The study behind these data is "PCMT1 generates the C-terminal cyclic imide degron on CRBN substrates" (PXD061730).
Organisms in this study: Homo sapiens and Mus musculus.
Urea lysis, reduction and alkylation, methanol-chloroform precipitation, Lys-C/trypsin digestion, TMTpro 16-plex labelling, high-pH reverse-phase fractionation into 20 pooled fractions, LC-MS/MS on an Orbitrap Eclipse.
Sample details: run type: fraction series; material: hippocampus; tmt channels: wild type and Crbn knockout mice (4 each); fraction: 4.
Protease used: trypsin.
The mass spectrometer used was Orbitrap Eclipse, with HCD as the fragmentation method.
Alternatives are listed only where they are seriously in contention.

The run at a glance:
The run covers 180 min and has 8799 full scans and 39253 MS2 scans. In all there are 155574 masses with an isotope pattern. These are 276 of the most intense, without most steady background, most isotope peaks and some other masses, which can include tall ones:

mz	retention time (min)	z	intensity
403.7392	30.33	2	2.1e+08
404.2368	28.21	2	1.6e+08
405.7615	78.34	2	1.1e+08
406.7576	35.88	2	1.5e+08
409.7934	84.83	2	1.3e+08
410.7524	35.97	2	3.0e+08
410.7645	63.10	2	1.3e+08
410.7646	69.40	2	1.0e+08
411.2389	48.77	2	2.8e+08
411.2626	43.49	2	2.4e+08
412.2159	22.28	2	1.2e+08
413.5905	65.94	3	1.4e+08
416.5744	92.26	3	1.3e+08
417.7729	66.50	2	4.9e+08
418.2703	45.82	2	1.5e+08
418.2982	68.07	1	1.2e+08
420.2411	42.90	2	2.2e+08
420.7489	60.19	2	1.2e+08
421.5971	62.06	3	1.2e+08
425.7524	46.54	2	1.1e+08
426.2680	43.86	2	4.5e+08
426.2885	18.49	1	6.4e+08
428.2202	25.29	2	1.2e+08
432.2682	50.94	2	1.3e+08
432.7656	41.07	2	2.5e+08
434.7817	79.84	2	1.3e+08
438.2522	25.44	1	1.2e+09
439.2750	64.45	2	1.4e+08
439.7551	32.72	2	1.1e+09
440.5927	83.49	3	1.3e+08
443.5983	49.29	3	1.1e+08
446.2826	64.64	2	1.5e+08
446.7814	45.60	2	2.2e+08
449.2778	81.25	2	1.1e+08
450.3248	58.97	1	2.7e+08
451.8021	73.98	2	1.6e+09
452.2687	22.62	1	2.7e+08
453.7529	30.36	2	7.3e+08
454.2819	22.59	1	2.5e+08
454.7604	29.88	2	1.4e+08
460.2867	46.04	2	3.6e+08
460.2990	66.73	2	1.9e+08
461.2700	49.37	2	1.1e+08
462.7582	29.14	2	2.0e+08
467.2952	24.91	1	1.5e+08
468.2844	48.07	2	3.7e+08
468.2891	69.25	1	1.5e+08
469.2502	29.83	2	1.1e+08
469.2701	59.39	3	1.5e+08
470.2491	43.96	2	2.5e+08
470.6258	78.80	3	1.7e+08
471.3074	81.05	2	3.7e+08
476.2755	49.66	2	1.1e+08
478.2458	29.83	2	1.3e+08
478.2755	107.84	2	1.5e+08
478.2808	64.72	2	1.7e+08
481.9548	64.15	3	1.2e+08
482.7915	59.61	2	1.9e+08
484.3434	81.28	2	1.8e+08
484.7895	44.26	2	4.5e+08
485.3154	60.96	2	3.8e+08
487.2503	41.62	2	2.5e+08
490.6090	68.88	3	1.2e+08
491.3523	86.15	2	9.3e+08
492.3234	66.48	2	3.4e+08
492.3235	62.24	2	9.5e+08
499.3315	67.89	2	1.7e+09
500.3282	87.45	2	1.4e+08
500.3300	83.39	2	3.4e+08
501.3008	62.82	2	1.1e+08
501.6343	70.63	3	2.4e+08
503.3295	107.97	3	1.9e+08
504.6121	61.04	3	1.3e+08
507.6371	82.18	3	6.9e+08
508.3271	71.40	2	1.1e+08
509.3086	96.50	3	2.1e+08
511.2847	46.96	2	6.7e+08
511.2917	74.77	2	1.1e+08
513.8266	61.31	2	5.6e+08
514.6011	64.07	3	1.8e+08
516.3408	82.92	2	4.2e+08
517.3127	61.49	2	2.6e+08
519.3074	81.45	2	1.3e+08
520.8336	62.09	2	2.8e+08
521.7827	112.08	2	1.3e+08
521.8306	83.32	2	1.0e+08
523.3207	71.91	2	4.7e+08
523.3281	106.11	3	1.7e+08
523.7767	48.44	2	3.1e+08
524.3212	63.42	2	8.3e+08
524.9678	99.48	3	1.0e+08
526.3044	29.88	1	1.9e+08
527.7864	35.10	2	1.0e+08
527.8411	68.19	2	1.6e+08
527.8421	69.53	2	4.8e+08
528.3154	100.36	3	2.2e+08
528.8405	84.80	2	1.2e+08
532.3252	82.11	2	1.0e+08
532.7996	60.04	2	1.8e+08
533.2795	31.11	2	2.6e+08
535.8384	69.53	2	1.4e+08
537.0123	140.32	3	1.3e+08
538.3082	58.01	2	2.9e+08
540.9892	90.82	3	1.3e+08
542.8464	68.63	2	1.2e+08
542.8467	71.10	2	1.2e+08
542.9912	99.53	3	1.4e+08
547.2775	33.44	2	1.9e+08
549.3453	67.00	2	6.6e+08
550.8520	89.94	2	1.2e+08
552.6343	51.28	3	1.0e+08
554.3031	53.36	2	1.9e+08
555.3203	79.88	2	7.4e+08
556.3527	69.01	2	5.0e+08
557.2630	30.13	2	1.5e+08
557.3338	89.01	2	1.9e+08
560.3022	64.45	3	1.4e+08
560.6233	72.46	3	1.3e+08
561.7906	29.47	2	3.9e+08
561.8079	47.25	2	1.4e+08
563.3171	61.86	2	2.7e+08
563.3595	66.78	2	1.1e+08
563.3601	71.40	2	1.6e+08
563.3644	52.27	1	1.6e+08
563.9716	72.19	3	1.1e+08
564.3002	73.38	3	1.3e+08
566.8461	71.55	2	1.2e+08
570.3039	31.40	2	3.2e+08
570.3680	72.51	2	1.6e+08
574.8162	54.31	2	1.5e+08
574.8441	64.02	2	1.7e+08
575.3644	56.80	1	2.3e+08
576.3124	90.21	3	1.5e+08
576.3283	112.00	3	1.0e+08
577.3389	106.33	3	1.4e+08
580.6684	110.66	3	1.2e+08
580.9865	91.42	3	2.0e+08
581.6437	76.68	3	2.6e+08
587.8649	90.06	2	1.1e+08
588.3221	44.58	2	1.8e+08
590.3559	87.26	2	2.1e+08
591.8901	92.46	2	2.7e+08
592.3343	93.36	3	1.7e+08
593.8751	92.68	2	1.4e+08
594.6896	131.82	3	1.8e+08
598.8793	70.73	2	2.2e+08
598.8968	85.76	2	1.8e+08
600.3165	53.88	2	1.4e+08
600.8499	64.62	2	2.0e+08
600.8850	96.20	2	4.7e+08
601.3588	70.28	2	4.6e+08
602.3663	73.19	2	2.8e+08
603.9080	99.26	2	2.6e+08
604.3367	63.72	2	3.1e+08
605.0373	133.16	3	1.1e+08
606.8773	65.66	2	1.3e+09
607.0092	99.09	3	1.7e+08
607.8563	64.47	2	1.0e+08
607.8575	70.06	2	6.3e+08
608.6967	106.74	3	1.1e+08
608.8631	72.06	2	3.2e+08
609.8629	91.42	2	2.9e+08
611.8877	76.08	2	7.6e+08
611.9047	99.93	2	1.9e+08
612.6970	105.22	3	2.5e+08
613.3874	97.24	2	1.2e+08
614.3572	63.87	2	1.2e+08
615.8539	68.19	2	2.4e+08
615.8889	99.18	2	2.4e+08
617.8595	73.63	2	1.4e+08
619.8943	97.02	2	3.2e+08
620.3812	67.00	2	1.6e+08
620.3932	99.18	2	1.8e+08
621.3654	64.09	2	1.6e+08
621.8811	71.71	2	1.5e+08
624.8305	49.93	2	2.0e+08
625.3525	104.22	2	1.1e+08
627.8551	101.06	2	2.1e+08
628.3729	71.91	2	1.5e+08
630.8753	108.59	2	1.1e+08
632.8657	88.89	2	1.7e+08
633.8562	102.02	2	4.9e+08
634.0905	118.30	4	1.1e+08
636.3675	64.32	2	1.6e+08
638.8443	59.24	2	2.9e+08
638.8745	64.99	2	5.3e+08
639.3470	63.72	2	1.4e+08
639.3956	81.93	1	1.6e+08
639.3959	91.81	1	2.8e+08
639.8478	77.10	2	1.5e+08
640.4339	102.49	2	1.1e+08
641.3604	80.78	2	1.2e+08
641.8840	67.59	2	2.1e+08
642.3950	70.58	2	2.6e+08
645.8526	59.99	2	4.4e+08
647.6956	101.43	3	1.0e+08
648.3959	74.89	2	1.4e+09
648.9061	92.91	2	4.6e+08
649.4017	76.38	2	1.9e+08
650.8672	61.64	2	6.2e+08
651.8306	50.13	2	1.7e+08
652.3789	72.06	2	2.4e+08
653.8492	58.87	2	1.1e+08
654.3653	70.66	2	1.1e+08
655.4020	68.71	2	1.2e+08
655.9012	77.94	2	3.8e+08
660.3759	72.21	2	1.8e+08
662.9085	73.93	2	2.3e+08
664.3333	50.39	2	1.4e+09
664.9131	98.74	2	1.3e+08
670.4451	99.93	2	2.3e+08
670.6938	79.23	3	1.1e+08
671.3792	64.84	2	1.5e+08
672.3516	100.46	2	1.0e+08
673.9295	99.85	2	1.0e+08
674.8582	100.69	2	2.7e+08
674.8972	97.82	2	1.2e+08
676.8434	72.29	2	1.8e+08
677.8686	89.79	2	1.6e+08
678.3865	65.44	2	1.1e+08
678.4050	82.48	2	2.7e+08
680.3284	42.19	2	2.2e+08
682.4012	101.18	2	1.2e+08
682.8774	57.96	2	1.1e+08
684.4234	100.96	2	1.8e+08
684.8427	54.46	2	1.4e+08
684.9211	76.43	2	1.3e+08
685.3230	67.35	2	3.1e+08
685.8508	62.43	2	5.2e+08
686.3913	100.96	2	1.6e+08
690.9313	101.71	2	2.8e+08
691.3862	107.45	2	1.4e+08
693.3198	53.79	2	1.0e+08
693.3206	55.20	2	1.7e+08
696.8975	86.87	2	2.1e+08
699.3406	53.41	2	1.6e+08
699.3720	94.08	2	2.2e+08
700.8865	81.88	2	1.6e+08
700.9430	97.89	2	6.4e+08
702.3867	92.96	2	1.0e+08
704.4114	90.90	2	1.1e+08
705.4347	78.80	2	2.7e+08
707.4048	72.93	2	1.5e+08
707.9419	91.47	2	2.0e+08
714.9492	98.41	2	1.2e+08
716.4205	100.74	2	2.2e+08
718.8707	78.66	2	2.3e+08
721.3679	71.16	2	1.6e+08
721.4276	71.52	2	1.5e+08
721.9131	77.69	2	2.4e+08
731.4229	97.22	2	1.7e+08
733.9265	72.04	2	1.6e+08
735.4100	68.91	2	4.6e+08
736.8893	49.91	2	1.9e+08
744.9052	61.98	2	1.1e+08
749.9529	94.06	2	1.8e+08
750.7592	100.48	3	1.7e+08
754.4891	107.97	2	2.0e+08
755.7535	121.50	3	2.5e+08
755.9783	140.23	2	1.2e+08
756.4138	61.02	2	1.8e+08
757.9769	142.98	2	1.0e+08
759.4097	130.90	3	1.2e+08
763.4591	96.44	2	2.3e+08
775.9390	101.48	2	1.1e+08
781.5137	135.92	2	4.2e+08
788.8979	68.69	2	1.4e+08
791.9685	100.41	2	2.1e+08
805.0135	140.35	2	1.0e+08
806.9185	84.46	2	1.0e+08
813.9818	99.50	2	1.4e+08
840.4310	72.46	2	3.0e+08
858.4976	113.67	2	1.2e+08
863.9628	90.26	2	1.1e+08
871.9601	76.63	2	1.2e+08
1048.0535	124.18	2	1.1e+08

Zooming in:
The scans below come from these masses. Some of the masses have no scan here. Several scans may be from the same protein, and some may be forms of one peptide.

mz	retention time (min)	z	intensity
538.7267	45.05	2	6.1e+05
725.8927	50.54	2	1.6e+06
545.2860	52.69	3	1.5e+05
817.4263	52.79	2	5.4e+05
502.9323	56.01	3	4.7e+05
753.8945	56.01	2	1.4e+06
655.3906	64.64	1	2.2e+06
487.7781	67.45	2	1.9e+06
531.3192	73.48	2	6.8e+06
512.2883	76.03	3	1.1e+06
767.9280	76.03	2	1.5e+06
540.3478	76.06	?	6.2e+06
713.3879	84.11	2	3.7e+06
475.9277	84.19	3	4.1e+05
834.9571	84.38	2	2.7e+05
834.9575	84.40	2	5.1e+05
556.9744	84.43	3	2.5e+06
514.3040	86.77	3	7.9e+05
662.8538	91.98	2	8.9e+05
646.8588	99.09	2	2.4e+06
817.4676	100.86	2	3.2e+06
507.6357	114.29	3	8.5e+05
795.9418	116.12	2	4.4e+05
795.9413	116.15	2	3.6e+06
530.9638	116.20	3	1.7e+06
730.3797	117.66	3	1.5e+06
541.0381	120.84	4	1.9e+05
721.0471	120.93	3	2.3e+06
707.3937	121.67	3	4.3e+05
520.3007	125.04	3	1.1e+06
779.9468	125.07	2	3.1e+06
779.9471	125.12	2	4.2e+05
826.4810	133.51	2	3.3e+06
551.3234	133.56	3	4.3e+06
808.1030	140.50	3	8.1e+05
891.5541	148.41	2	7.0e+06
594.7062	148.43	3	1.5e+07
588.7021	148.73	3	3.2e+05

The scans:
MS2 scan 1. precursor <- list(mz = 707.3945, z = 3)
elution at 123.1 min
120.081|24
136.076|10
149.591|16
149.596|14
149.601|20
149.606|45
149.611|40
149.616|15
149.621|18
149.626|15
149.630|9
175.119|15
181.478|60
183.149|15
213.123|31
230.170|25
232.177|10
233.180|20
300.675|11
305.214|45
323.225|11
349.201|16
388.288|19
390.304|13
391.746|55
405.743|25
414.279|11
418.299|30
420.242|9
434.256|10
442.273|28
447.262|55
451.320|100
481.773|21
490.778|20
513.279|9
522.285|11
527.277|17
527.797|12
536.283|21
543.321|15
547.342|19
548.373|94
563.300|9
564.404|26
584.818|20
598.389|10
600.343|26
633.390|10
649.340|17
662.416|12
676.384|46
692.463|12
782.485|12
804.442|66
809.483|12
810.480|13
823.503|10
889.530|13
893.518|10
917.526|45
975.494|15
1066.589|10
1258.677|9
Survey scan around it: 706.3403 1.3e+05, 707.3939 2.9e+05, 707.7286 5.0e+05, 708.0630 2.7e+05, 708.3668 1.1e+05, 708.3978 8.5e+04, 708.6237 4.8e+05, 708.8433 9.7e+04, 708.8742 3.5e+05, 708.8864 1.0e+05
Candidates, best first:
1. [+304.2071]-LEEQLHNEMQLK[+304.2071] [very strong]
From: Rho-associated protein kinase 1 (Rock1, P70335)
Explained peaks: 451.320 = y1, 564.404 = y2, 692.463 = y3, 823.503 = y4, 1066.589 = y6, 418.299 = b1, 547.342 = b2, 676.384 = b3, 804.442 = b4, 917.526 = b5, 527.797 = b6^2, 584.818 = b7^2, 649.340 = b8^2, 390.304 = a1, 889.530 = a5, 305.214 = intact tag

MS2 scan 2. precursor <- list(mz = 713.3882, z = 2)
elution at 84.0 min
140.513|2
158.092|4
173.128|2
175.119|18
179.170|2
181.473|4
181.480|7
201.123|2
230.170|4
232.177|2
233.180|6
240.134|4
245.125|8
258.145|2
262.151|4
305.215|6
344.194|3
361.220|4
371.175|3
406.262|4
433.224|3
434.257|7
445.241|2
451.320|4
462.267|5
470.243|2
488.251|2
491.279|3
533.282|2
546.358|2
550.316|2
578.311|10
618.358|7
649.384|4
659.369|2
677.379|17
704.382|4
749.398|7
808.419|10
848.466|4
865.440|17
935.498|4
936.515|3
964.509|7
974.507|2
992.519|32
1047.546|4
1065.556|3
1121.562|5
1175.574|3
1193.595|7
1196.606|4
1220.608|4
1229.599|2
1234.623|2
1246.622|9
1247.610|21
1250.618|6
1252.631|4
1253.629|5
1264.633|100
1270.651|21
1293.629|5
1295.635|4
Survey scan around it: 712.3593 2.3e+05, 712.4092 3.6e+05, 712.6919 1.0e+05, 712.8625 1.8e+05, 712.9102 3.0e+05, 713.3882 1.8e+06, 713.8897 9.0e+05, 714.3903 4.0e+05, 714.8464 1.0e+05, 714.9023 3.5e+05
Candidates, best first:
1. [+304.2071]-EGSVMGVTVSR [very strong]
From: Disco-interacting protein 2 homolog B (Dip2b, Q3UH60)
Explained peaks: 175.119 = y1, 262.151 = y2, 361.220 = y3, 462.267 = y4, 618.358 = y6, 749.398 = y7, 848.466 = y8, 935.498 = y9, 992.519 = y10, 434.257 = b1, 491.279 = b2, 578.311 = b3, 677.379 = b4, 808.419 = b5, 865.440 = b6, 964.509 = b7, 1065.556 = b8, 158.092 = y1-NH3, 245.125 = y2-NH3, 344.194 = y3-NH3, 445.241 = y4-NH3, 974.507 = y10-H2O, 488.251 = y10-NH3^2, 659.369 = b4-H2O, 1047.546 = b8-H2O, 406.262 = a1, 550.316 = a3, 649.384 = a4, 936.515 = a7, 704.382 = parent-H2O^2, 173.128 = internal-VT-CO, 201.123 = internal-VT, 240.134 = internal-GVT-H2O, 258.145 = internal-GVT, 305.215 = intact tag

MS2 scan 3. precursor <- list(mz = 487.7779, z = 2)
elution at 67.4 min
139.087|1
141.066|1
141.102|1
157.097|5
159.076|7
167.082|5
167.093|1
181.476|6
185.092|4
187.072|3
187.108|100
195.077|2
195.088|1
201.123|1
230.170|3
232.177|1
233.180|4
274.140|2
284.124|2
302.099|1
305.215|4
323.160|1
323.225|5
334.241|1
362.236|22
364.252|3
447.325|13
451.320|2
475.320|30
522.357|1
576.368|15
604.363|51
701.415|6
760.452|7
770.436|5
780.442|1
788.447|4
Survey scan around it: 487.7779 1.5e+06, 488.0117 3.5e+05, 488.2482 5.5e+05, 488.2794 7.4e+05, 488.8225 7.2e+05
Candidates, best first:
1. [+304.2071]-GLEPSPA [strong]
From: Disco-interacting protein 2 homolog B (Dip2b, Q3UH60)
Explained peaks: 187.108 = y2, 274.140 = y3, 362.236 = b1, 475.320 = b2, 604.363 = b3, 701.415 = b4, 788.447 = b5, 770.436 = b5-H2O, 334.241 = a1, 447.325 = a2, 576.368 = a3, 760.452 = a5, 157.097 = internal-PS-CO, 167.082 = internal-PS-H2O, 185.092 = internal-PS, 305.215 = intact tag

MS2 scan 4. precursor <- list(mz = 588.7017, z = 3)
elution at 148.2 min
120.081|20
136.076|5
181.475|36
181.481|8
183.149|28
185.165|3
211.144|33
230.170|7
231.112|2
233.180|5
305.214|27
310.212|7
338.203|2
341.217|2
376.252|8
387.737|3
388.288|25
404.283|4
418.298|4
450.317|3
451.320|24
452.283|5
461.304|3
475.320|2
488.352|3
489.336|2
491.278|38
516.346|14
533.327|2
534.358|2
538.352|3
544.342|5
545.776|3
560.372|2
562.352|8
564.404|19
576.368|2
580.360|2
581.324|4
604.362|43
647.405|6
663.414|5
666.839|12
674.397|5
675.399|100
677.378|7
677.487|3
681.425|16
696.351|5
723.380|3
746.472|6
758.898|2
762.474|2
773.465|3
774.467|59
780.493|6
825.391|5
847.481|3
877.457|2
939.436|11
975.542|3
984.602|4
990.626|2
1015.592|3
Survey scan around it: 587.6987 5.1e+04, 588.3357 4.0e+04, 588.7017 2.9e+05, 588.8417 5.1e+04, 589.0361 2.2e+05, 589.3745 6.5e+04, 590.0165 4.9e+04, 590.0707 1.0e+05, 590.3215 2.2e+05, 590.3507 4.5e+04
Candidates, best first:
1. [+304.2071]-ADIAVPLVFT[-18.0106]K[+304.2071] [strong]
From: Microtubule-associated protein 6 (Map6, Q7TSJ2)
Explained peaks: 451.320 = y1, 534.358 = y2, 681.425 = y3, 341.217 = y3^2, 780.493 = y4, 990.626 = y6, 376.252 = b1, 491.278 = b2, 604.362 = b3, 675.399 = b4, 774.467 = b5, 984.602 = b7, 516.346 = y2-H2O, 663.414 = y3-H2O, 576.368 = a3, 647.405 = a4, 746.472 = a5, 183.149 = internal-PL-CO, 211.144 = internal-PL, 231.112 = internal-FT[-18.0106], 310.212 = internal-VPL, 120.081 = imm. F, 305.214 = intact tag

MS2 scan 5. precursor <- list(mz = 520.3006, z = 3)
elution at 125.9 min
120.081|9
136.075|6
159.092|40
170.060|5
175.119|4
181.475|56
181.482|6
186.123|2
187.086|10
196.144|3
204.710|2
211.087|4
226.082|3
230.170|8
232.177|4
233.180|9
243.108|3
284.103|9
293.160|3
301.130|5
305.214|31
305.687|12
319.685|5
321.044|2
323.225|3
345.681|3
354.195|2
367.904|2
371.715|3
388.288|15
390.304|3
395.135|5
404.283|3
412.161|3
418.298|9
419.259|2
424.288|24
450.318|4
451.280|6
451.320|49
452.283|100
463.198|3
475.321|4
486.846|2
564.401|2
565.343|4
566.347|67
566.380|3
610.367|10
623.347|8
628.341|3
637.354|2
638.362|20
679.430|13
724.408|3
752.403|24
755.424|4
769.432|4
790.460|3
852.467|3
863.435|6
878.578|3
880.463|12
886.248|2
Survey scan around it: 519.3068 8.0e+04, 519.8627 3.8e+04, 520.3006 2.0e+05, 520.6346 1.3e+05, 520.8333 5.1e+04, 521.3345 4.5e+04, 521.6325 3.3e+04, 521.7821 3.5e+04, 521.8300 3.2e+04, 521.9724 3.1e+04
Candidates, best first:
1. [+304.2071]-FWNQLDK[+304.2071] [very strong]
From: Microtubule-associated protein 6 (Map6, Q7TSJ2)
Explained peaks: 451.320 = y1, 566.347 = y2, 679.430 = y3, 452.283 = b1, 638.362 = b2, 752.403 = b3, 880.463 = b4, 790.460 = y4-NH3, 863.435 = b4-NH3, 424.288 = a1, 610.367 = a2, 724.408 = a3, 852.467 = a4, 243.108 = internal-NQ, 301.130 = internal-WN, 120.081 = imm. F, 159.092 = imm. W, 305.214 = intact tag

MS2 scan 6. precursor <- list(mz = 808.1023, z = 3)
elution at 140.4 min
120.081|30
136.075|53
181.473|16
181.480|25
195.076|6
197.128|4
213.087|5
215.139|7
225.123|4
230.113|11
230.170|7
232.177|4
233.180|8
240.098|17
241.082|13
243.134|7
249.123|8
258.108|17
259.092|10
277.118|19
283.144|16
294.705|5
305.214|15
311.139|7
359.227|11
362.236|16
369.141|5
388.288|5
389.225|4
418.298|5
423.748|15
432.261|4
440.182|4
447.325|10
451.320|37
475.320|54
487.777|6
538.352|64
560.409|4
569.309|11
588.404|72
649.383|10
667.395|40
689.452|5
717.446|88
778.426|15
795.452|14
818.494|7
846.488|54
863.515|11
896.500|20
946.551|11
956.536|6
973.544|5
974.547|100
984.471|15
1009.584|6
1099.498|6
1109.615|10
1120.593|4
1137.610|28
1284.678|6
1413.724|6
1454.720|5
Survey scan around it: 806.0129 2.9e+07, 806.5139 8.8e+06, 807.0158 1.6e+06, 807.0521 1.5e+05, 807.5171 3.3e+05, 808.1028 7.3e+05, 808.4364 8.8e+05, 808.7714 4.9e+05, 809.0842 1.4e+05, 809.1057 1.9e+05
Candidates, best first:
1. [+304.2071]-GLLEEQYFELTQESK[+304.2071] [weak]
2. [+304.2071]-GILEEQYFELTQESK[+304.2071] [weak]
I/L variants: identical fragment masses.
From: Rho-associated protein kinase 1 (Rock1, P70335)
Explained peaks (top candidate): 451.320 = y1, 538.352 = y2, 667.395 = y3, 795.452 = y4, 896.500 = y5, 1009.584 = y6, 362.236 = b1, 475.320 = b2, 588.404 = b3, 717.446 = b4, 846.488 = b5, 974.547 = b6, 1137.610 = b7, 1284.678 = b8, 1413.724 = b9, 649.383 = y3-H2O, 778.426 = y4-NH3, 389.225 = y4-H2O^2, 956.536 = b6-H2O, 1120.593 = b7-NH3, 447.325 = a2, 560.409 = a3, 689.452 = a4, 818.494 = a5, 946.551 = a6, 1109.615 = a7, 197.128 = internal-LT-H2O, 215.139 = internal-LT, 225.123 = internal-LE-H2O, 230.113 = internal-TQ, 240.098 = internal-EQ-H2O, 241.082 = internal-EE-H2O, 243.134 = internal-LE, 249.123 = internal-FE-CO, 258.108 = internal-EQ, 259.092 = internal-EE, 277.118 = internal-FE, 283.144 = internal-YF-CO, 311.139 = internal-YF, 440.182 = internal-YFE, 120.081 = imm. F, 136.075 = imm. Y, 305.214 = intact tag

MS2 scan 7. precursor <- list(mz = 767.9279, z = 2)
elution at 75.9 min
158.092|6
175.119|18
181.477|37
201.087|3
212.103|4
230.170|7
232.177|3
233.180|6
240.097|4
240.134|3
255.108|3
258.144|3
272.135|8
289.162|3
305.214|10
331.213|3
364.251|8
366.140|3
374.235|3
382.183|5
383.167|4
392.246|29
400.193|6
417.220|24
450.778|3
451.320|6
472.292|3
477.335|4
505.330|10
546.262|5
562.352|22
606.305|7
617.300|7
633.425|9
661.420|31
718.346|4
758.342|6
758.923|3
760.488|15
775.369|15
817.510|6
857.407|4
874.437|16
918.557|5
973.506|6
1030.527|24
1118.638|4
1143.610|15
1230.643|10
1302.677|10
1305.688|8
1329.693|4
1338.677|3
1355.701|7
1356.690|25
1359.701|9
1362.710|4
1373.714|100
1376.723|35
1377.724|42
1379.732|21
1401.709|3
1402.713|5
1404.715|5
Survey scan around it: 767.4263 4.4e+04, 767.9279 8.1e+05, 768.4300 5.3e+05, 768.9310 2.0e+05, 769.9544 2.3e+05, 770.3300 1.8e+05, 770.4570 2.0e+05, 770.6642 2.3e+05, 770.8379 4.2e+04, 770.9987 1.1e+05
Candidates, best first:
1. [+304.2071]-SIGVVGTAEQNR [very strong]
From: D-dopachrome decarboxylase (Ddt, O35215)
Explained peaks: 175.119 = y1, 289.162 = y2, 417.220 = y3, 546.262 = y4, 617.300 = y5, 718.346 = y6, 775.369 = y7, 874.437 = y8, 973.506 = y9, 1030.527 = y10, 1143.610 = y11, 392.246 = b1, 505.330 = b2, 562.352 = b3, 661.420 = b4, 760.488 = b5, 817.510 = b6, 918.557 = b7, 1118.638 = b9, 158.092 = y1-NH3, 272.135 = y2-NH3, 400.193 = y3-NH3, 758.342 = y7-NH3, 857.407 = y8-NH3, 364.251 = a1, 477.335 = a2, 633.425 = a4, 758.923 = parent-H2O^2, 201.087 = internal-AE, 240.134 = internal-VGT-H2O, 258.144 = internal-VGT, 305.214 = intact tag

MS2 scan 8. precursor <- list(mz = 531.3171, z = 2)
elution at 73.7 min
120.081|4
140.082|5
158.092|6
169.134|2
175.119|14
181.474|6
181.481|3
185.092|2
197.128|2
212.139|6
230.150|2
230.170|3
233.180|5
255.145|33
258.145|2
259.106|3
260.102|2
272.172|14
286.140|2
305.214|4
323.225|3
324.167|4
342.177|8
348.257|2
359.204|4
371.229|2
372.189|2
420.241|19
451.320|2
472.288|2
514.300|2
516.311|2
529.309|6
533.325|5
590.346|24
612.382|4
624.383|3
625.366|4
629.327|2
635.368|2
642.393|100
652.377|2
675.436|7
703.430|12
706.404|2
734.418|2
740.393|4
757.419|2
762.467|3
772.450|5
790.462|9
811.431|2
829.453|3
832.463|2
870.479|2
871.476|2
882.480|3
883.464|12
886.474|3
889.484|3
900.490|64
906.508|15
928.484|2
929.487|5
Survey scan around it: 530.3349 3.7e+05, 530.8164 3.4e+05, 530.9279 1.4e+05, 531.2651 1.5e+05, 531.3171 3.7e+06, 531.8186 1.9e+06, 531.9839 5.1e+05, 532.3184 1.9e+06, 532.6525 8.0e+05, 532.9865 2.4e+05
Candidates, best first:
1. [+304.2071]-DIGLSPR [moderate]
2. [+304.2071]-DLGLSPR [very weak]
I/L variants: identical fragment masses.
From: Disco-interacting protein 2 homolog B (Dip2b, Q3UH60) (or a close relative)
Explained peaks (top candidate): 175.119 = y1, 272.172 = y2, 359.204 = y3, 472.288 = y4, 529.309 = y5, 642.393 = y6, 420.241 = b1, 533.325 = b2, 590.346 = b3, 703.430 = b4, 790.462 = b5, 158.092 = y1-NH3, 255.145 = y2-NH3, 342.177 = y3-NH3, 624.383 = y6-H2O, 625.366 = y6-NH3, 772.450 = b5-H2O, 675.436 = a4, 762.467 = a5, 185.092 = internal-SP, 258.145 = internal-GLS, 371.229 = internal-IGLS, 305.214 = intact tag

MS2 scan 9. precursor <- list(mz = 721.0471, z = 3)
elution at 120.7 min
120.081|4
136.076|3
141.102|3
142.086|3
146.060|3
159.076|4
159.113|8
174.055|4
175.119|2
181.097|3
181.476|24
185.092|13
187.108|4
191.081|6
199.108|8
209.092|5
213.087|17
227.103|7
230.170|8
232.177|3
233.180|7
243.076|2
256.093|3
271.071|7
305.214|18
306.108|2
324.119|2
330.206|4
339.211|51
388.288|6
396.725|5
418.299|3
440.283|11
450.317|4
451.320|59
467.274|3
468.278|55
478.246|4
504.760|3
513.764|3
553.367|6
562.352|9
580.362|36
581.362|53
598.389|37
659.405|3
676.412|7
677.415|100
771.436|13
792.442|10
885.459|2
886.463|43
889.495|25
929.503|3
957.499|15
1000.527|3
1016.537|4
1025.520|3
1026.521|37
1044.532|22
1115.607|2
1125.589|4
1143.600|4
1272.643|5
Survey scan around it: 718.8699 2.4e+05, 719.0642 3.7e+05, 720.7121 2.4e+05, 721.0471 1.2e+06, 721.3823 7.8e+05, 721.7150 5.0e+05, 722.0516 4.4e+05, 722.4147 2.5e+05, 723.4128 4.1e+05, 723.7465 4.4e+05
Candidates, best first:
1. [+304.2071]-YLW[+3.9949]DASVEPDPEK[+304.2071] [strong]
From: NADH dehydrogenase [ubiquinone] 1 beta subcomplex subunit 7 (Ndufb7, Q9CR61)
Explained peaks: 451.320 = y1, 580.362 = y2, 677.415 = y3, 339.211 = y3^2, 792.442 = y4, 396.725 = y4^2, 889.495 = y5, 468.278 = b1, 581.362 = b2, 771.436 = b3, 886.463 = b4, 957.499 = b5, 1044.532 = b6, 1143.600 = b7, 1272.643 = b8, 562.352 = y2-H2O, 659.405 = y3-H2O, 330.206 = y3-H2O^2, 1000.527 = y6-H2O, 1026.521 = b6-H2O, 1125.589 = b7-H2O, 440.283 = a1, 553.367 = a2, 929.503 = a5, 1016.537 = a6, 1115.607 = a7, 159.076 = internal-AS, 159.113 = internal-SV-CO, 185.092 = internal-PD-CO, 187.108 = internal-SV, 199.108 = internal-EP-CO, 209.092 = internal-EP-H2O, 213.087 = internal-PD, 227.103 = internal-EP, 306.108 = internal-W[+3.9949]D, 136.076 = imm. Y, 305.214 = intact tag

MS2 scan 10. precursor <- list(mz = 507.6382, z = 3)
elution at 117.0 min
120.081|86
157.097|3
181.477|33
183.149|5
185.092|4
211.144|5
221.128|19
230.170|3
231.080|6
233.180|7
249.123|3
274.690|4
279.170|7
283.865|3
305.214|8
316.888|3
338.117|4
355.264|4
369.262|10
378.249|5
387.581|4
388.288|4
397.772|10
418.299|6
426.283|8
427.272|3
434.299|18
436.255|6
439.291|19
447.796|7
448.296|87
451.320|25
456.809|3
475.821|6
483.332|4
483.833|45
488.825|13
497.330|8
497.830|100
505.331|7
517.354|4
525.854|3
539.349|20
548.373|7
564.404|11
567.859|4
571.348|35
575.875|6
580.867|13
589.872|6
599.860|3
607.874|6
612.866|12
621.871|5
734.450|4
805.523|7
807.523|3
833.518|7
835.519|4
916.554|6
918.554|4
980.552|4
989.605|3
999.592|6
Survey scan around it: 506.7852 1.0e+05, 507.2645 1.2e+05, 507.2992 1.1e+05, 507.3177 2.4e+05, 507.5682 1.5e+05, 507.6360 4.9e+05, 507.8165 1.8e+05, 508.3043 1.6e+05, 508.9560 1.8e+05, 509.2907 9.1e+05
Candidates, best first:
1. [+304.2071]-K[+304.2071]GTVM[+15.9949]TFL [strong]
From: D-dopachrome decarboxylase (Ddt, O35215)
Explained peaks: 279.170 = y2, 369.262 = b1^2, 397.772 = b2^2, 448.296 = b3^2, 497.830 = b4^2, 571.348 = b5^2, 621.871 = b6^2, 439.291 = b3-H2O^2, 488.825 = b4-H2O^2, 612.866 = b6-H2O^2, 221.128 = internal-TF-CO, 249.123 = internal-TF, 120.081 = imm. F, 305.214 = intact tag

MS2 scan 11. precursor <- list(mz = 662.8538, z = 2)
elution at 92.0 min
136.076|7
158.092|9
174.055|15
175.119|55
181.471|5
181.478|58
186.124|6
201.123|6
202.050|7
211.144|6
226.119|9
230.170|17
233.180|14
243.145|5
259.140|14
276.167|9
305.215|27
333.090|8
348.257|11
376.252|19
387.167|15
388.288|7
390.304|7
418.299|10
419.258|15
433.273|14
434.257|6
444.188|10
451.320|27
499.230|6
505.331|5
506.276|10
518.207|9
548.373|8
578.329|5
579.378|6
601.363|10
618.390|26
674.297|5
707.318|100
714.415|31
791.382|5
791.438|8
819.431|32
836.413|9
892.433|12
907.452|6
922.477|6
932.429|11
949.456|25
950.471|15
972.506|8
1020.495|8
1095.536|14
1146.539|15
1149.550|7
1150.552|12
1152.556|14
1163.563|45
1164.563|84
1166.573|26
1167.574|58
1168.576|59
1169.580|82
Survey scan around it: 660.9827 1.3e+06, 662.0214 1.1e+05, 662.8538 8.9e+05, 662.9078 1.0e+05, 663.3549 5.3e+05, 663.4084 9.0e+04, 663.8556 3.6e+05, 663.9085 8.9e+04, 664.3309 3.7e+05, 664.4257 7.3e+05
Candidates, best first:
1. [+304.2071]-AGPAW[+31.9898]MVTR [strong]
From: Microtubule-associated protein 6 (Map6, Q7TSJ2)
Explained peaks: 175.119 = y1, 276.167 = y2, 506.276 = y4, 892.433 = y7, 949.456 = y8, 376.252 = b1, 433.273 = b2, 601.363 = b4, 819.431 = b5, 950.471 = b6, 158.092 = y1-NH3, 259.140 = y2-NH3, 707.318 = y5-NH3, 932.429 = y8-NH3, 348.257 = a1, 791.438 = a5, 922.477 = a6, 226.119 = internal-GPA, 387.167 = internal-PAW[+31.9898], 444.188 = internal-GPAW[+31.9898], 518.207 = internal-PAW[+31.9898]M, 305.215 = intact tag

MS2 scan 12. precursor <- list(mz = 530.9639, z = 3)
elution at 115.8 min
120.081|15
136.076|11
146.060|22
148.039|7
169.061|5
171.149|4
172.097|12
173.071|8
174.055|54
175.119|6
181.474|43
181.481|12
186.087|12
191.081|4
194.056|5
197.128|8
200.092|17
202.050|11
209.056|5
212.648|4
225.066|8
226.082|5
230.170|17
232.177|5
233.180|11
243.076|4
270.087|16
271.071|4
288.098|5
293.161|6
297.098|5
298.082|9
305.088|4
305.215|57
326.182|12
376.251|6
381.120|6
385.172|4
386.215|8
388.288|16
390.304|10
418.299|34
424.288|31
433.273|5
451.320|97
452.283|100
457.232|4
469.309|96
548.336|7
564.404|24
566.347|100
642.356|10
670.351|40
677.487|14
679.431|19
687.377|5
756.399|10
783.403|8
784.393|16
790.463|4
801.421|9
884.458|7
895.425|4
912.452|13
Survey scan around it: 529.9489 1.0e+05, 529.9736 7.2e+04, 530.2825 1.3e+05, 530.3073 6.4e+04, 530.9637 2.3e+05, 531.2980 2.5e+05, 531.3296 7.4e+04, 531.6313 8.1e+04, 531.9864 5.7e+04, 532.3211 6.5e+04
Against scan 5, the neutral mass is about 31.99 Da heavier. The peaks in common include scan 5's b1, y1, y2 and y3. Shifted by that mass: scan 5's b2 to 670.351, b3 to 784.393, b4 to 912.452.
Candidates, best first:
1. [+304.2071]-FW[+31.9898]NQLDK[+304.2071] [strong]
From: Microtubule-associated protein 6 (Map6, Q7TSJ2)
Explained peaks: 451.320 = y1, 566.347 = y2, 679.431 = y3, 452.283 = b1, 670.351 = b2, 784.393 = b3, 912.452 = b4, 548.336 = y2-H2O, 790.463 = y4-NH3, 895.425 = b4-NH3, 424.288 = a1, 642.356 = a2, 756.399 = a3, 884.458 = a4, 120.081 = imm. F, 305.215 = intact tag

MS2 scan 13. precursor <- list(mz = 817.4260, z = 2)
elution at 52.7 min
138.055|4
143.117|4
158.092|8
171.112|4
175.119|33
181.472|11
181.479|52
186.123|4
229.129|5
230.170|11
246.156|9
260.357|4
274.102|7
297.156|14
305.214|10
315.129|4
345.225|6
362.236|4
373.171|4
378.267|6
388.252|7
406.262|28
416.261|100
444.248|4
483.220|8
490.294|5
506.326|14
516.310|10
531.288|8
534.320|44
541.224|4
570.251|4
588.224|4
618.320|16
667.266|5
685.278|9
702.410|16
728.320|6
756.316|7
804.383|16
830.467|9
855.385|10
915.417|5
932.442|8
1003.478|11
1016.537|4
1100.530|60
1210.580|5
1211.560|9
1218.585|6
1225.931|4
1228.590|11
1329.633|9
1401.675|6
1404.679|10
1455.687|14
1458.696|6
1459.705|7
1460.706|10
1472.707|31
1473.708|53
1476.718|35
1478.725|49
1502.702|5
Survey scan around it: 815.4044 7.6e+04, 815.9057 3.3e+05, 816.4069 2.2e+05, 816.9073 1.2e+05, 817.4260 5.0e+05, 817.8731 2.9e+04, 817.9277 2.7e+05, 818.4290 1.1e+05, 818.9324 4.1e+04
Candidates, best first:
1. [+304.2071]-TQPAQGESDAVAR [very strong]
From: Microtubule-associated protein 6 (Map6, Q7TSJ2)
Explained peaks: 175.119 = y1, 246.156 = y2, 345.225 = y3, 416.261 = y4, 531.288 = y5, 618.320 = y6, 804.383 = y8, 932.442 = y9, 1003.478 = y10, 1100.530 = y11, 1228.590 = y12, 406.262 = b1, 534.320 = b2, 702.410 = b4, 830.467 = b5, 1016.537 = b7, 1218.585 = b9, 158.092 = y1-NH3, 229.129 = y2-NH3, 915.417 = y9-NH3, 1210.580 = y12-H2O, 1211.560 = y12-NH3, 516.310 = b2-H2O, 378.267 = a1, 506.326 = a2, 143.117 = internal-AV-CO, 171.112 = internal-AV, 274.102 = internal-GES, 297.156 = internal-QPA, 315.129 = internal-QGE, 373.171 = internal-SDAV, 483.220 = internal-PAQGE, 570.251 = internal-PAQGES, 305.214 = intact tag

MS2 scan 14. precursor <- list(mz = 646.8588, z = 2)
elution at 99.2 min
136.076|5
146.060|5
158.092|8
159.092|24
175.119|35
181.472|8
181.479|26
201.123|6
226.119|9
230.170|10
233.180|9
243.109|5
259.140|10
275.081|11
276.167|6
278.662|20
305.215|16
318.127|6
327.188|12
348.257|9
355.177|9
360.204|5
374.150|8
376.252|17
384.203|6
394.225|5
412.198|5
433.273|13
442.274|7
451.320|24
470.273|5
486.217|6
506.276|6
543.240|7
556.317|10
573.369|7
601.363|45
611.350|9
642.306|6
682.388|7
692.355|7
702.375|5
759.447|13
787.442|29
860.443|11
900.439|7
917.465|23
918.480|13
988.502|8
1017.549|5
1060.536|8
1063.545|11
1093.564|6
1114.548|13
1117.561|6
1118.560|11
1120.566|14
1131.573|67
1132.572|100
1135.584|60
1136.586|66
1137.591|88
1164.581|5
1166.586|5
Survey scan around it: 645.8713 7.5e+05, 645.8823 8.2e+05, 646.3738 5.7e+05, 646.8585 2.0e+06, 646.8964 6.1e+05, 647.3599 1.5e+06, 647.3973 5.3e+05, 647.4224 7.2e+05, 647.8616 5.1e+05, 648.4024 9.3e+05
Relative to scan 11, the neutral mass is about 31.99 Da lighter. Recurring here: that scan's b1, b2, b4, y1, y2 and y4. Shifted by that mass: that scan's b5 to 787.442, b6 to 918.480, y7 to 860.443, y8 to 917.465.
Candidates, best first:
1. [+304.2071]-AGPAWMVTR [very strong]
From: Microtubule-associated protein 6 (Map6, Q7TSJ2)
Explained peaks: 175.119 = y1, 276.167 = y2, 506.276 = y4, 692.355 = y5, 860.443 = y7, 917.465 = y8, 376.252 = b1, 433.273 = b2, 601.363 = b4, 787.442 = b5, 918.480 = b6, 1017.549 = b7, 158.092 = y1-NH3, 259.140 = y2-NH3, 900.439 = y8-NH3, 348.257 = a1, 573.369 = a4, 759.447 = a5, 226.119 = internal-GPA, 355.177 = internal-PAW, 412.198 = internal-GPAW, 486.217 = internal-PAWM, 159.092 = imm. W, 305.215 = intact tag

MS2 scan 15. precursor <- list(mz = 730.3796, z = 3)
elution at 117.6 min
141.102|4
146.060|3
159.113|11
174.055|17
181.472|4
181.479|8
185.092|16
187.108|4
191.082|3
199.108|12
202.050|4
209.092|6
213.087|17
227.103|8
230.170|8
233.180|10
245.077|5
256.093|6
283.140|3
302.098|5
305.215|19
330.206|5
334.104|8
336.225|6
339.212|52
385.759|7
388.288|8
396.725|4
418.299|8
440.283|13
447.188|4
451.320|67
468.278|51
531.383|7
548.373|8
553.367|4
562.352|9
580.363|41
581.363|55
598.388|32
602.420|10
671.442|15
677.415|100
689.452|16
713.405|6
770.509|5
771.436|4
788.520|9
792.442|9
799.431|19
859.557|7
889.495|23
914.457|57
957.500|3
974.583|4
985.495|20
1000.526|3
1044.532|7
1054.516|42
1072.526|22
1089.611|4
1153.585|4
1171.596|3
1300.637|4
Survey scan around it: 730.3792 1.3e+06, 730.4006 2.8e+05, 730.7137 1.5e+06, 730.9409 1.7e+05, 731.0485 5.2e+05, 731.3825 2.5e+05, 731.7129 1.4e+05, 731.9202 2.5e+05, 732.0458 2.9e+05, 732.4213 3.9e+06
Relative to scan 9, the neutral mass is about 28.00 Da heavier. The peaks in common include scan 9's b2, y1, y2, y3, y3^2, y4, y4^2 and y5. Moved by the same mass: that scan's b3 to 799.431, b4 to 914.457, b5 to 985.495, b6 to 1072.526, b7 to 1171.596.
Candidates, best first:
1. [+304.2071]-YLW[+31.9898]DASVEPDPEK[+304.2071] [strong]
From: NADH dehydrogenase [ubiquinone] 1 beta subcomplex subunit 7 (Ndufb7, Q9CR61)
Explained peaks: 451.320 = y1, 580.363 = y2, 677.415 = y3, 339.212 = y3^2, 792.442 = y4, 396.725 = y4^2, 889.495 = y5, 468.278 = b1, 581.363 = b2, 799.431 = b3, 914.457 = b4, 985.495 = b5, 1072.526 = b6, 1171.596 = b7, 1300.637 = b8, 562.352 = y2-H2O, 330.206 = y3-H2O^2, 1000.526 = y6-H2O, 1054.516 = b6-H2O, 1153.585 = b7-H2O, 440.283 = a1, 553.367 = a2, 771.436 = a3, 957.500 = a5, 1044.532 = a6, 159.113 = internal-SV-CO, 185.092 = internal-PD-CO, 187.108 = internal-SV, 199.108 = internal-EP-CO, 209.092 = internal-EP-H2O, 213.087 = internal-PD, 227.103 = internal-EP, 334.104 = internal-W[+31.9898]D, 447.188 = internal-LW[+31.9898]D, 305.215 = intact tag

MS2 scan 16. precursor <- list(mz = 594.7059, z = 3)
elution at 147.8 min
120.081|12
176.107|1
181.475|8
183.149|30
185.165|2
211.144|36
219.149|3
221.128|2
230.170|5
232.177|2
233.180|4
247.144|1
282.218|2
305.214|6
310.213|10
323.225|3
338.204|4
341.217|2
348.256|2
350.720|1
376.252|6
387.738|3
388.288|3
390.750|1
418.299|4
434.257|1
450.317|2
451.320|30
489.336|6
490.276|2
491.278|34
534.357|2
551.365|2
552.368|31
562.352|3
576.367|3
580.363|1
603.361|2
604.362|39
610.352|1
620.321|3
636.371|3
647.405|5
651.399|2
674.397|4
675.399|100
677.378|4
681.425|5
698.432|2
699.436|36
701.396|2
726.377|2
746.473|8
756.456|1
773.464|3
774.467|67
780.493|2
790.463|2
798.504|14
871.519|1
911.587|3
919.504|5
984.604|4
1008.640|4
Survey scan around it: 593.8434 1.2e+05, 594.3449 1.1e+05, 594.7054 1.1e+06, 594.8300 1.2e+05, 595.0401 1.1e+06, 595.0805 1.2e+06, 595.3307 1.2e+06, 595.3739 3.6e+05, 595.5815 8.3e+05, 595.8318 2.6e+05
Against scan 4, the neutral mass is about 18.01 Da heavier. Recurring here: that scan's b1, b2, b3, b4, b5, b7 and y1. Moved by the same mass: that scan's y2 to 552.368, y3 to 699.436, y4 to 798.504, y6 to 1008.640.
Candidates, best first:
1. [+304.2071]-ADIAVPLVFTK[+304.2071] [very strong]
From: Microtubule-associated protein 6 (Map6, Q7TSJ2)
Explained peaks: 451.320 = y1, 552.368 = y2, 699.436 = y3, 798.504 = y4, 911.587 = y5, 1008.640 = y6, 376.252 = b1, 491.278 = b2, 604.362 = b3, 675.399 = b4, 774.467 = b5, 871.519 = b6, 984.604 = b7, 534.357 = y2-H2O, 681.425 = y3-H2O, 341.217 = y3-H2O^2, 780.493 = y4-H2O, 390.750 = y4-H2O^2, 756.456 = b5-H2O, 348.256 = a1, 576.367 = a3, 647.405 = a4, 746.473 = a5, 183.149 = internal-PL-CO, 211.144 = internal-PL, 219.149 = internal-VF-CO, 247.144 = internal-VF, 310.213 = internal-VPL, 120.081 = imm. F, 305.214 = intact tag

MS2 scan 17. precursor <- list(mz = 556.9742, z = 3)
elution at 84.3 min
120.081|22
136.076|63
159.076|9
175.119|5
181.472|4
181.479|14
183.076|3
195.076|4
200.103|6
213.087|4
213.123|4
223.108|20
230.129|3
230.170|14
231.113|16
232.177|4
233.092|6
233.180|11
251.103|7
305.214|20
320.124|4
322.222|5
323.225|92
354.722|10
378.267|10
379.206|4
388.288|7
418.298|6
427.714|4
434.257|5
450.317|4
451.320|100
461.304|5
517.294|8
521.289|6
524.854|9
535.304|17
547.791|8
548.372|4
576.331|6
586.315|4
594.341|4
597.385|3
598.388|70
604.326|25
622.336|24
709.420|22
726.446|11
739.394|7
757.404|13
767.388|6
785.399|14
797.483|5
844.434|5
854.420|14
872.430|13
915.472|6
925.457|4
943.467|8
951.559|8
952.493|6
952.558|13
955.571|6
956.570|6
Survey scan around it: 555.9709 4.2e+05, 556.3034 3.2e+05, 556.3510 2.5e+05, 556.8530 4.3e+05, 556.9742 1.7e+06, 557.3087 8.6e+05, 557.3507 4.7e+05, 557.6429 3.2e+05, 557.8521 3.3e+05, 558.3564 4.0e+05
Candidates, best first:
1. [+304.2071]-ETSYSAQFK[+304.2071] [very strong]
From: Microtubule-associated protein 6 (Map6, Q7TSJ2)
Explained peaks: 451.320 = y1, 598.388 = y2, 726.446 = y3, 797.483 = y4, 434.257 = b1, 535.304 = b2, 622.336 = b3, 785.399 = b4, 872.430 = b5, 943.467 = b6, 709.420 = y3-NH3, 517.294 = b2-H2O, 604.326 = b3-H2O, 767.388 = b4-H2O, 854.420 = b5-H2O, 925.457 = b6-H2O, 594.341 = a3, 757.404 = a4, 844.434 = a5, 915.472 = a6, 159.076 = internal-SA, 200.103 = internal-AQ, 223.108 = internal-SY-CO, 233.092 = internal-SY-H2O, 251.103 = internal-SY, 120.081 = imm. F, 136.076 = imm. Y, 305.214 = intact tag

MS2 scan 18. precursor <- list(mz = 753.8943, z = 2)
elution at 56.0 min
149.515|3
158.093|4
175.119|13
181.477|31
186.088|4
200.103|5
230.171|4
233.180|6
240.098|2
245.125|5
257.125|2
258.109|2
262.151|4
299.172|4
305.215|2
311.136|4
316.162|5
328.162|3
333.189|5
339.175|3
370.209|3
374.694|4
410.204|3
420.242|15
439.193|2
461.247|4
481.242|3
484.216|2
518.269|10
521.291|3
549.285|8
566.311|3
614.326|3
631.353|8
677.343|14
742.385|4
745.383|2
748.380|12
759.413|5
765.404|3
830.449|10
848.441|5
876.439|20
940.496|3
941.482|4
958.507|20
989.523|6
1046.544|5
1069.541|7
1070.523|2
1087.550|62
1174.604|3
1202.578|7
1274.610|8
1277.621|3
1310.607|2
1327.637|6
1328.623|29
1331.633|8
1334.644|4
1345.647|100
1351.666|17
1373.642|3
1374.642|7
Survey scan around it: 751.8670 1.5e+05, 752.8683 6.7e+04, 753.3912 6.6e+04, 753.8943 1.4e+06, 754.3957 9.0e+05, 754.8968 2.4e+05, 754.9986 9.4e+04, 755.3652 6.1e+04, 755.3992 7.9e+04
Candidates, best first:
1. [+304.2071]-DEQAQLGQASR [very strong]
From: Calmodulin-binding transcription activator 1 (Camta1, A2A891)
Explained peaks: 175.119 = y1, 262.151 = y2, 333.189 = y3, 461.247 = y4, 518.269 = y5, 631.353 = y6, 759.413 = y7, 830.449 = y8, 958.507 = y9, 1087.550 = y10, 420.242 = b1, 549.285 = b2, 677.343 = b3, 748.380 = b4, 876.439 = b5, 989.523 = b6, 1046.544 = b7, 1174.604 = b8, 158.093 = y1-NH3, 245.125 = y2-NH3, 316.162 = y3-NH3, 614.326 = y6-NH3, 742.385 = y7-NH3, 940.496 = y9-H2O, 941.482 = y9-NH3, 1069.541 = y10-H2O, 1070.523 = y10-NH3, 521.291 = a2, 848.441 = a5, 745.383 = parent-NH3^2, 186.088 = internal-GQ, 200.103 = internal-QA, 240.098 = internal-EQ-H2O, 257.125 = internal-GQA, 258.109 = internal-EQ, 299.172 = internal-QLG, 328.162 = internal-QAQ, 370.209 = internal-AQLG, 305.215 = intact tag

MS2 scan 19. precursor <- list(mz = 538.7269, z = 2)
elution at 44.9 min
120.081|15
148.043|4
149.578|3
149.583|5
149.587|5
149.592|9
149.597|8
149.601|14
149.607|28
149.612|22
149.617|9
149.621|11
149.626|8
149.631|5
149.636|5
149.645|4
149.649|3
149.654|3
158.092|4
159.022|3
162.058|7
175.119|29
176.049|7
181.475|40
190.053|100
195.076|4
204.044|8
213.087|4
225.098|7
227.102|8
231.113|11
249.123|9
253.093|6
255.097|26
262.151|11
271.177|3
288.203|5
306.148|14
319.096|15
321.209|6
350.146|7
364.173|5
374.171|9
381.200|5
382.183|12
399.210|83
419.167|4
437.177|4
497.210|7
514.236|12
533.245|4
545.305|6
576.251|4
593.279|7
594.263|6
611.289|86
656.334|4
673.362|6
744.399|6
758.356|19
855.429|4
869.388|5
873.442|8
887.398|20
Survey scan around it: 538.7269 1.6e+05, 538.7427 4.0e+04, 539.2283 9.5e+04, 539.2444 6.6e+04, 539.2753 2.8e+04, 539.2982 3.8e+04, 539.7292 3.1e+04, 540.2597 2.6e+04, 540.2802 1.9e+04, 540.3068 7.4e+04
Candidates, best first:
1. [+42.0106]-M[+15.9949]EFPDHSR [very strong]
From: Zinc finger and BTB domain-containing protein 18 (Zbtb18, Q9WUK6)
Explained peaks: 175.119 = y1, 262.151 = y2, 399.210 = y3, 514.236 = y4, 611.289 = y5, 306.148 = y5^2, 758.356 = y6, 887.398 = y7, 190.053 = b1, 319.096 = b2, 158.092 = y1-NH3, 381.200 = y3-H2O, 382.183 = y3-NH3, 497.210 = y4-NH3, 593.279 = y5-H2O, 594.263 = y5-NH3, 869.388 = y7-H2O, 255.097 = b2-CH4SO, 162.058 = a1, 213.087 = internal-PD, 225.098 = internal-HS, 253.093 = internal-DH, 350.146 = internal-PDH, 374.171 = internal-EFP, 437.177 = internal-PDHS, 120.081 = imm. F

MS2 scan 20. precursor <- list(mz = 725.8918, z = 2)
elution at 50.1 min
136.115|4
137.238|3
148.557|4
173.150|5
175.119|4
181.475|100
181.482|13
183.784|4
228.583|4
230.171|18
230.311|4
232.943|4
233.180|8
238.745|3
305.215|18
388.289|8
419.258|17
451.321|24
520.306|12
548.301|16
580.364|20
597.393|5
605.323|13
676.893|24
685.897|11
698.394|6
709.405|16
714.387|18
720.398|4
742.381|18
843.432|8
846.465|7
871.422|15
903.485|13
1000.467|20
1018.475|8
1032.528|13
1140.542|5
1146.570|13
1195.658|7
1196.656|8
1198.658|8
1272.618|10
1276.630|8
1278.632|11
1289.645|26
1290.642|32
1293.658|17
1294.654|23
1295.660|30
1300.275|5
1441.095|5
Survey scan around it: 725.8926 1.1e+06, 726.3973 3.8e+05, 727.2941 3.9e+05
Candidates, best first:
1. [+304.2071]-NEGHEEK[+304.2071] [very strong]
From: Microtubule-associated protein 6 (Map6, Q7TSJ2)
Explained peaks: 451.321 = y1, 580.364 = y2, 709.405 = y3, 846.465 = y4, 903.485 = y5, 1032.528 = y6, 419.258 = b1, 548.301 = b2, 605.323 = b3, 742.381 = b4, 871.422 = b5, 1000.467 = b6, 520.306 = a2, 714.387 = a4, 843.432 = a5, 305.215 = intact tag

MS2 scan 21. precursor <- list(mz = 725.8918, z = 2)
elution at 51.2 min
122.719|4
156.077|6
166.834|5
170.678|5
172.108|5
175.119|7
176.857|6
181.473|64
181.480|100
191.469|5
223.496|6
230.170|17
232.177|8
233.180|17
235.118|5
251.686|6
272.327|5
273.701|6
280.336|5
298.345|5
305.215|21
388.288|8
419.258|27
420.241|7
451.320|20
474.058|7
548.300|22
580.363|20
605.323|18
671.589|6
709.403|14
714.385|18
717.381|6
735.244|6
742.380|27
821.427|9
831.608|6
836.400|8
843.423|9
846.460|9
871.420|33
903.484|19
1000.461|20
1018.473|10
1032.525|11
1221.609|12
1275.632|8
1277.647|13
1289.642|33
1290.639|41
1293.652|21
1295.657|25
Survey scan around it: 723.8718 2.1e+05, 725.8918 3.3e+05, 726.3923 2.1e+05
Same precursor as scan 20. The peaks in common include scan 20's b5, b6, y1, y2, y3, y4, y5 and y6.
Candidates, best first:
1. [+304.2071]-NEGHEEK[+304.2071] [very strong]
From: Microtubule-associated protein 6 (Map6, Q7TSJ2)
Explained peaks: 451.320 = y1, 580.363 = y2, 709.403 = y3, 846.460 = y4, 903.484 = y5, 1032.525 = y6, 419.258 = b1, 548.300 = b2, 605.323 = b3, 742.380 = b4, 871.420 = b5, 1000.461 = b6, 714.385 = a4, 843.423 = a5, 717.381 = parent-NH3^2, 305.215 = intact tag

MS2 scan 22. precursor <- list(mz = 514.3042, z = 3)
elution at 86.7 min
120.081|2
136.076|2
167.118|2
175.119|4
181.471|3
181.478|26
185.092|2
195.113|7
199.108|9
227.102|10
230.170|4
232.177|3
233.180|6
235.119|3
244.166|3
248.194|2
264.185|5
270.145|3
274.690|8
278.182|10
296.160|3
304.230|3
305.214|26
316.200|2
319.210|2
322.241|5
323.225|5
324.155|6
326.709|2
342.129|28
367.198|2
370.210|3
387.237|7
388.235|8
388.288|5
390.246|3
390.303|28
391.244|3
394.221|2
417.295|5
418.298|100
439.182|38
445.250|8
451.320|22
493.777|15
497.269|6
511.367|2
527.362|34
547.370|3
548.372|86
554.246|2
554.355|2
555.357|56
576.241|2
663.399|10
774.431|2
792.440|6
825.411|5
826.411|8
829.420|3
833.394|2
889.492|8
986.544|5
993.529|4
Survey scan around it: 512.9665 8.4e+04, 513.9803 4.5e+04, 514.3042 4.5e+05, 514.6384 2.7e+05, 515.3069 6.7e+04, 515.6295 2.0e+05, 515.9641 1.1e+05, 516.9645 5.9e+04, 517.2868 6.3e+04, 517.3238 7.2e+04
Candidates, best first:
1. [+304.2071]-LHPPEDPK[+304.2071] [very strong]
From: Zinc finger protein DPF3 (Dpf3, P58269)
Explained peaks: 451.320 = y1, 548.372 = y2, 274.690 = y2^2, 663.399 = y3, 792.440 = y4, 889.492 = y5, 445.250 = y5^2, 986.544 = y6, 493.777 = y6^2, 418.298 = b1, 555.357 = b2, 278.182 = b2^2, 326.709 = b3^2, 993.529 = b6, 497.269 = b6^2, 774.431 = y4-H2O, 390.303 = a1, 527.362 = a2, 167.118 = internal-PP-CO, 195.113 = internal-PP, 199.108 = internal-PE-CO, 227.102 = internal-PE, 235.119 = internal-HP, 324.155 = internal-PPE, 342.129 = internal-PED, 439.182 = internal-PPED, 305.214 = intact tag

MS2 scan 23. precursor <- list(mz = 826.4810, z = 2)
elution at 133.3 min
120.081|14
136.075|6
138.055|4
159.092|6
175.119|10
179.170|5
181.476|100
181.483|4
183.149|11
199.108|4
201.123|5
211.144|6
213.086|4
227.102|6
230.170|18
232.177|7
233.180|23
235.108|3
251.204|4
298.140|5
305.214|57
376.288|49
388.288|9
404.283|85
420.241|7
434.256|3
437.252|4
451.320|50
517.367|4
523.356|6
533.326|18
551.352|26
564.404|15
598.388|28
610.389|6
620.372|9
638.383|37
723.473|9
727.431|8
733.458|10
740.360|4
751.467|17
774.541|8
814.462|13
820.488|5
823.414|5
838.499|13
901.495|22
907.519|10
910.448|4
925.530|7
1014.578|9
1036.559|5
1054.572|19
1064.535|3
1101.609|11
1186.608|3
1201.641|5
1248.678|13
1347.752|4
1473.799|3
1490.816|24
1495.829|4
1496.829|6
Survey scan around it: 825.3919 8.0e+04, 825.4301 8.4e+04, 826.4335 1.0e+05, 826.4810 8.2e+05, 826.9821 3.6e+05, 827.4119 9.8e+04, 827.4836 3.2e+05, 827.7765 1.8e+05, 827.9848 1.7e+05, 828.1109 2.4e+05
Candidates, best first:
1. [+304.2071]-VFSLSSEFK[+304.2071] [very strong]
From: U5 small nuclear ribonucleoprotein 200 kDa helicase (Snrnp200, Q6P4T2)
Explained peaks: 451.320 = y1, 598.388 = y2, 727.431 = y3, 814.462 = y4, 901.495 = y5, 1014.578 = y6, 1101.609 = y7, 1248.678 = y8, 404.283 = b1, 551.352 = b2, 638.383 = b3, 751.467 = b4, 838.499 = b5, 925.530 = b6, 1054.572 = b7, 1201.641 = b8, 620.372 = b3-H2O, 733.458 = b4-H2O, 820.488 = b5-H2O, 907.519 = b6-H2O, 1036.559 = b7-H2O, 376.288 = a1, 523.356 = a2, 610.389 = a3, 723.473 = a4, 201.123 = internal-SL, 235.108 = internal-FS, 120.081 = imm. F, 305.214 = intact tag

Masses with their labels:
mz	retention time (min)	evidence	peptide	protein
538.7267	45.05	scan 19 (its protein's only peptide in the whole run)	[+42.0106]-M[+15.9949]EFPDHSR	Zbtb18 (rests on one peptide)
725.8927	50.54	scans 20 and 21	[+304.2071]-NEGHEEK[+304.2071]	Map6
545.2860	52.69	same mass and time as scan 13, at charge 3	[+304.2071]-TQPAQGESDAVAR	Map6
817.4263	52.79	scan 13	[+304.2071]-TQPAQGESDAVAR	Map6
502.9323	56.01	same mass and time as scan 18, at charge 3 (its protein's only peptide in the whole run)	[+304.2071]-DEQAQLGQASR	Camta1 (rests on one peptide)
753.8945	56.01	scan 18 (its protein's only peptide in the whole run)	[+304.2071]-DEQAQLGQASR	Camta1 (rests on one peptide)
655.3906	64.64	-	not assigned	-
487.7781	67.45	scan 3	[+304.2071]-GLEPSPA	Dip2b
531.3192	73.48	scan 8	[+304.2071]-DIGLSPR (I or L uncertain)	Dip2b (or a close relative)
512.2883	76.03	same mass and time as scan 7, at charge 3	[+304.2071]-SIGVVGTAEQNR	Ddt
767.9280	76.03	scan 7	[+304.2071]-SIGVVGTAEQNR	Ddt
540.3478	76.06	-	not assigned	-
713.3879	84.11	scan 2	[+304.2071]-EGSVMGVTVSR	Dip2b
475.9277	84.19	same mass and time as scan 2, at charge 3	[+304.2071]-EGSVMGVTVSR	Dip2b
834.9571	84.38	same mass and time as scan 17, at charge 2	[+304.2071]-ETSYSAQFK[+304.2071]	Map6
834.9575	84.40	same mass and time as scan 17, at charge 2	[+304.2071]-ETSYSAQFK[+304.2071]	Map6
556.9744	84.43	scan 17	[+304.2071]-ETSYSAQFK[+304.2071]	Map6
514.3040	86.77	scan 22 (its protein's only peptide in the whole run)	[+304.2071]-LHPPEDPK[+304.2071]	Dpf3 (rests on one peptide)
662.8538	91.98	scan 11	[+304.2071]-AGPAW[+31.9898]MVTR	Map6
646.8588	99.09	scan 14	[+304.2071]-AGPAWMVTR	Map6
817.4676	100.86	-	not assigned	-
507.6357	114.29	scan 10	[+304.2071]-K[+304.2071]GTVM[+15.9949]TFL	Ddt
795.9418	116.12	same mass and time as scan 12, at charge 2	[+304.2071]-FW[+31.9898]NQLDK[+304.2071]	Map6
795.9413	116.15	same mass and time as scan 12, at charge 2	[+304.2071]-FW[+31.9898]NQLDK[+304.2071]	Map6
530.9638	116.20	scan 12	[+304.2071]-FW[+31.9898]NQLDK[+304.2071]	Map6
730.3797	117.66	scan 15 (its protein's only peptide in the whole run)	[+304.2071]-YLW[+31.9898]DASVEPDPEK[+304.2071]	Ndufb7 (rests on one peptide)
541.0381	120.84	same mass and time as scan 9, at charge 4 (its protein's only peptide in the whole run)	[+304.2071]-YLW[+3.9949]DASVEPDPEK[+304.2071]	Ndufb7 (rests on one peptide)
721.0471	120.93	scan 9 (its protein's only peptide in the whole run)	[+304.2071]-YLW[+3.9949]DASVEPDPEK[+304.2071]	Ndufb7 (rests on one peptide)
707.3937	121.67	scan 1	[+304.2071]-LEEQLHNEMQLK[+304.2071]	Rock1
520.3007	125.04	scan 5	[+304.2071]-FWNQLDK[+304.2071]	Map6
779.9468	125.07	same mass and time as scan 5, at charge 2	[+304.2071]-FWNQLDK[+304.2071]	Map6
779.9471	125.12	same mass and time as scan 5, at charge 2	[+304.2071]-FWNQLDK[+304.2071]	Map6
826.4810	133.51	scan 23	[+304.2071]-VFSLSSEFK[+304.2071]	Snrnp200
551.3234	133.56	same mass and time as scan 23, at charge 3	[+304.2071]-VFSLSSEFK[+304.2071]	Snrnp200
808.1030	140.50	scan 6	[+304.2071]-GLLEEQYFELTQESK[+304.2071] (I or L uncertain)	Rock1
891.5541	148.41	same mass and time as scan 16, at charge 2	[+304.2071]-ADIAVPLVFTK[+304.2071]	Map6
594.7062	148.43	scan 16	[+304.2071]-ADIAVPLVFTK[+304.2071]	Map6
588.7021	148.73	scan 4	[+304.2071]-ADIAVPLVFT[-18.0106]K[+304.2071]	Map6

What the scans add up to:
- Scans 1 and 6: 2 peptides of Rho-associated protein kinase 1 (Rock1, P70335). These scans cover residues 435-446 and 907-921 of its 1354 residues.
- Scans 2, 3 and 8: 3 peptides of Disco-interacting protein 2 homolog B (Dip2b, Q3UH60). These scans cover residues 5-11, 521-531 and 1302-1308 of its 1574 residues. 1 of the peptides could also come from a close relative.
- Scans 4, 5, 11, 12, 13, 14, 16, 17, 20 and 21: 6 peptides of Microtubule-associated protein 6 (Map6, Q7TSJ2). These scans cover residues 15-32, 65-77, 239-254 and 462-470 of its 906 residues.
- Scans 7 and 10: 2 peptides of D-dopachrome decarboxylase (Ddt, O35215). These scans cover residues 64-75 and 111-118 of its 118 residues.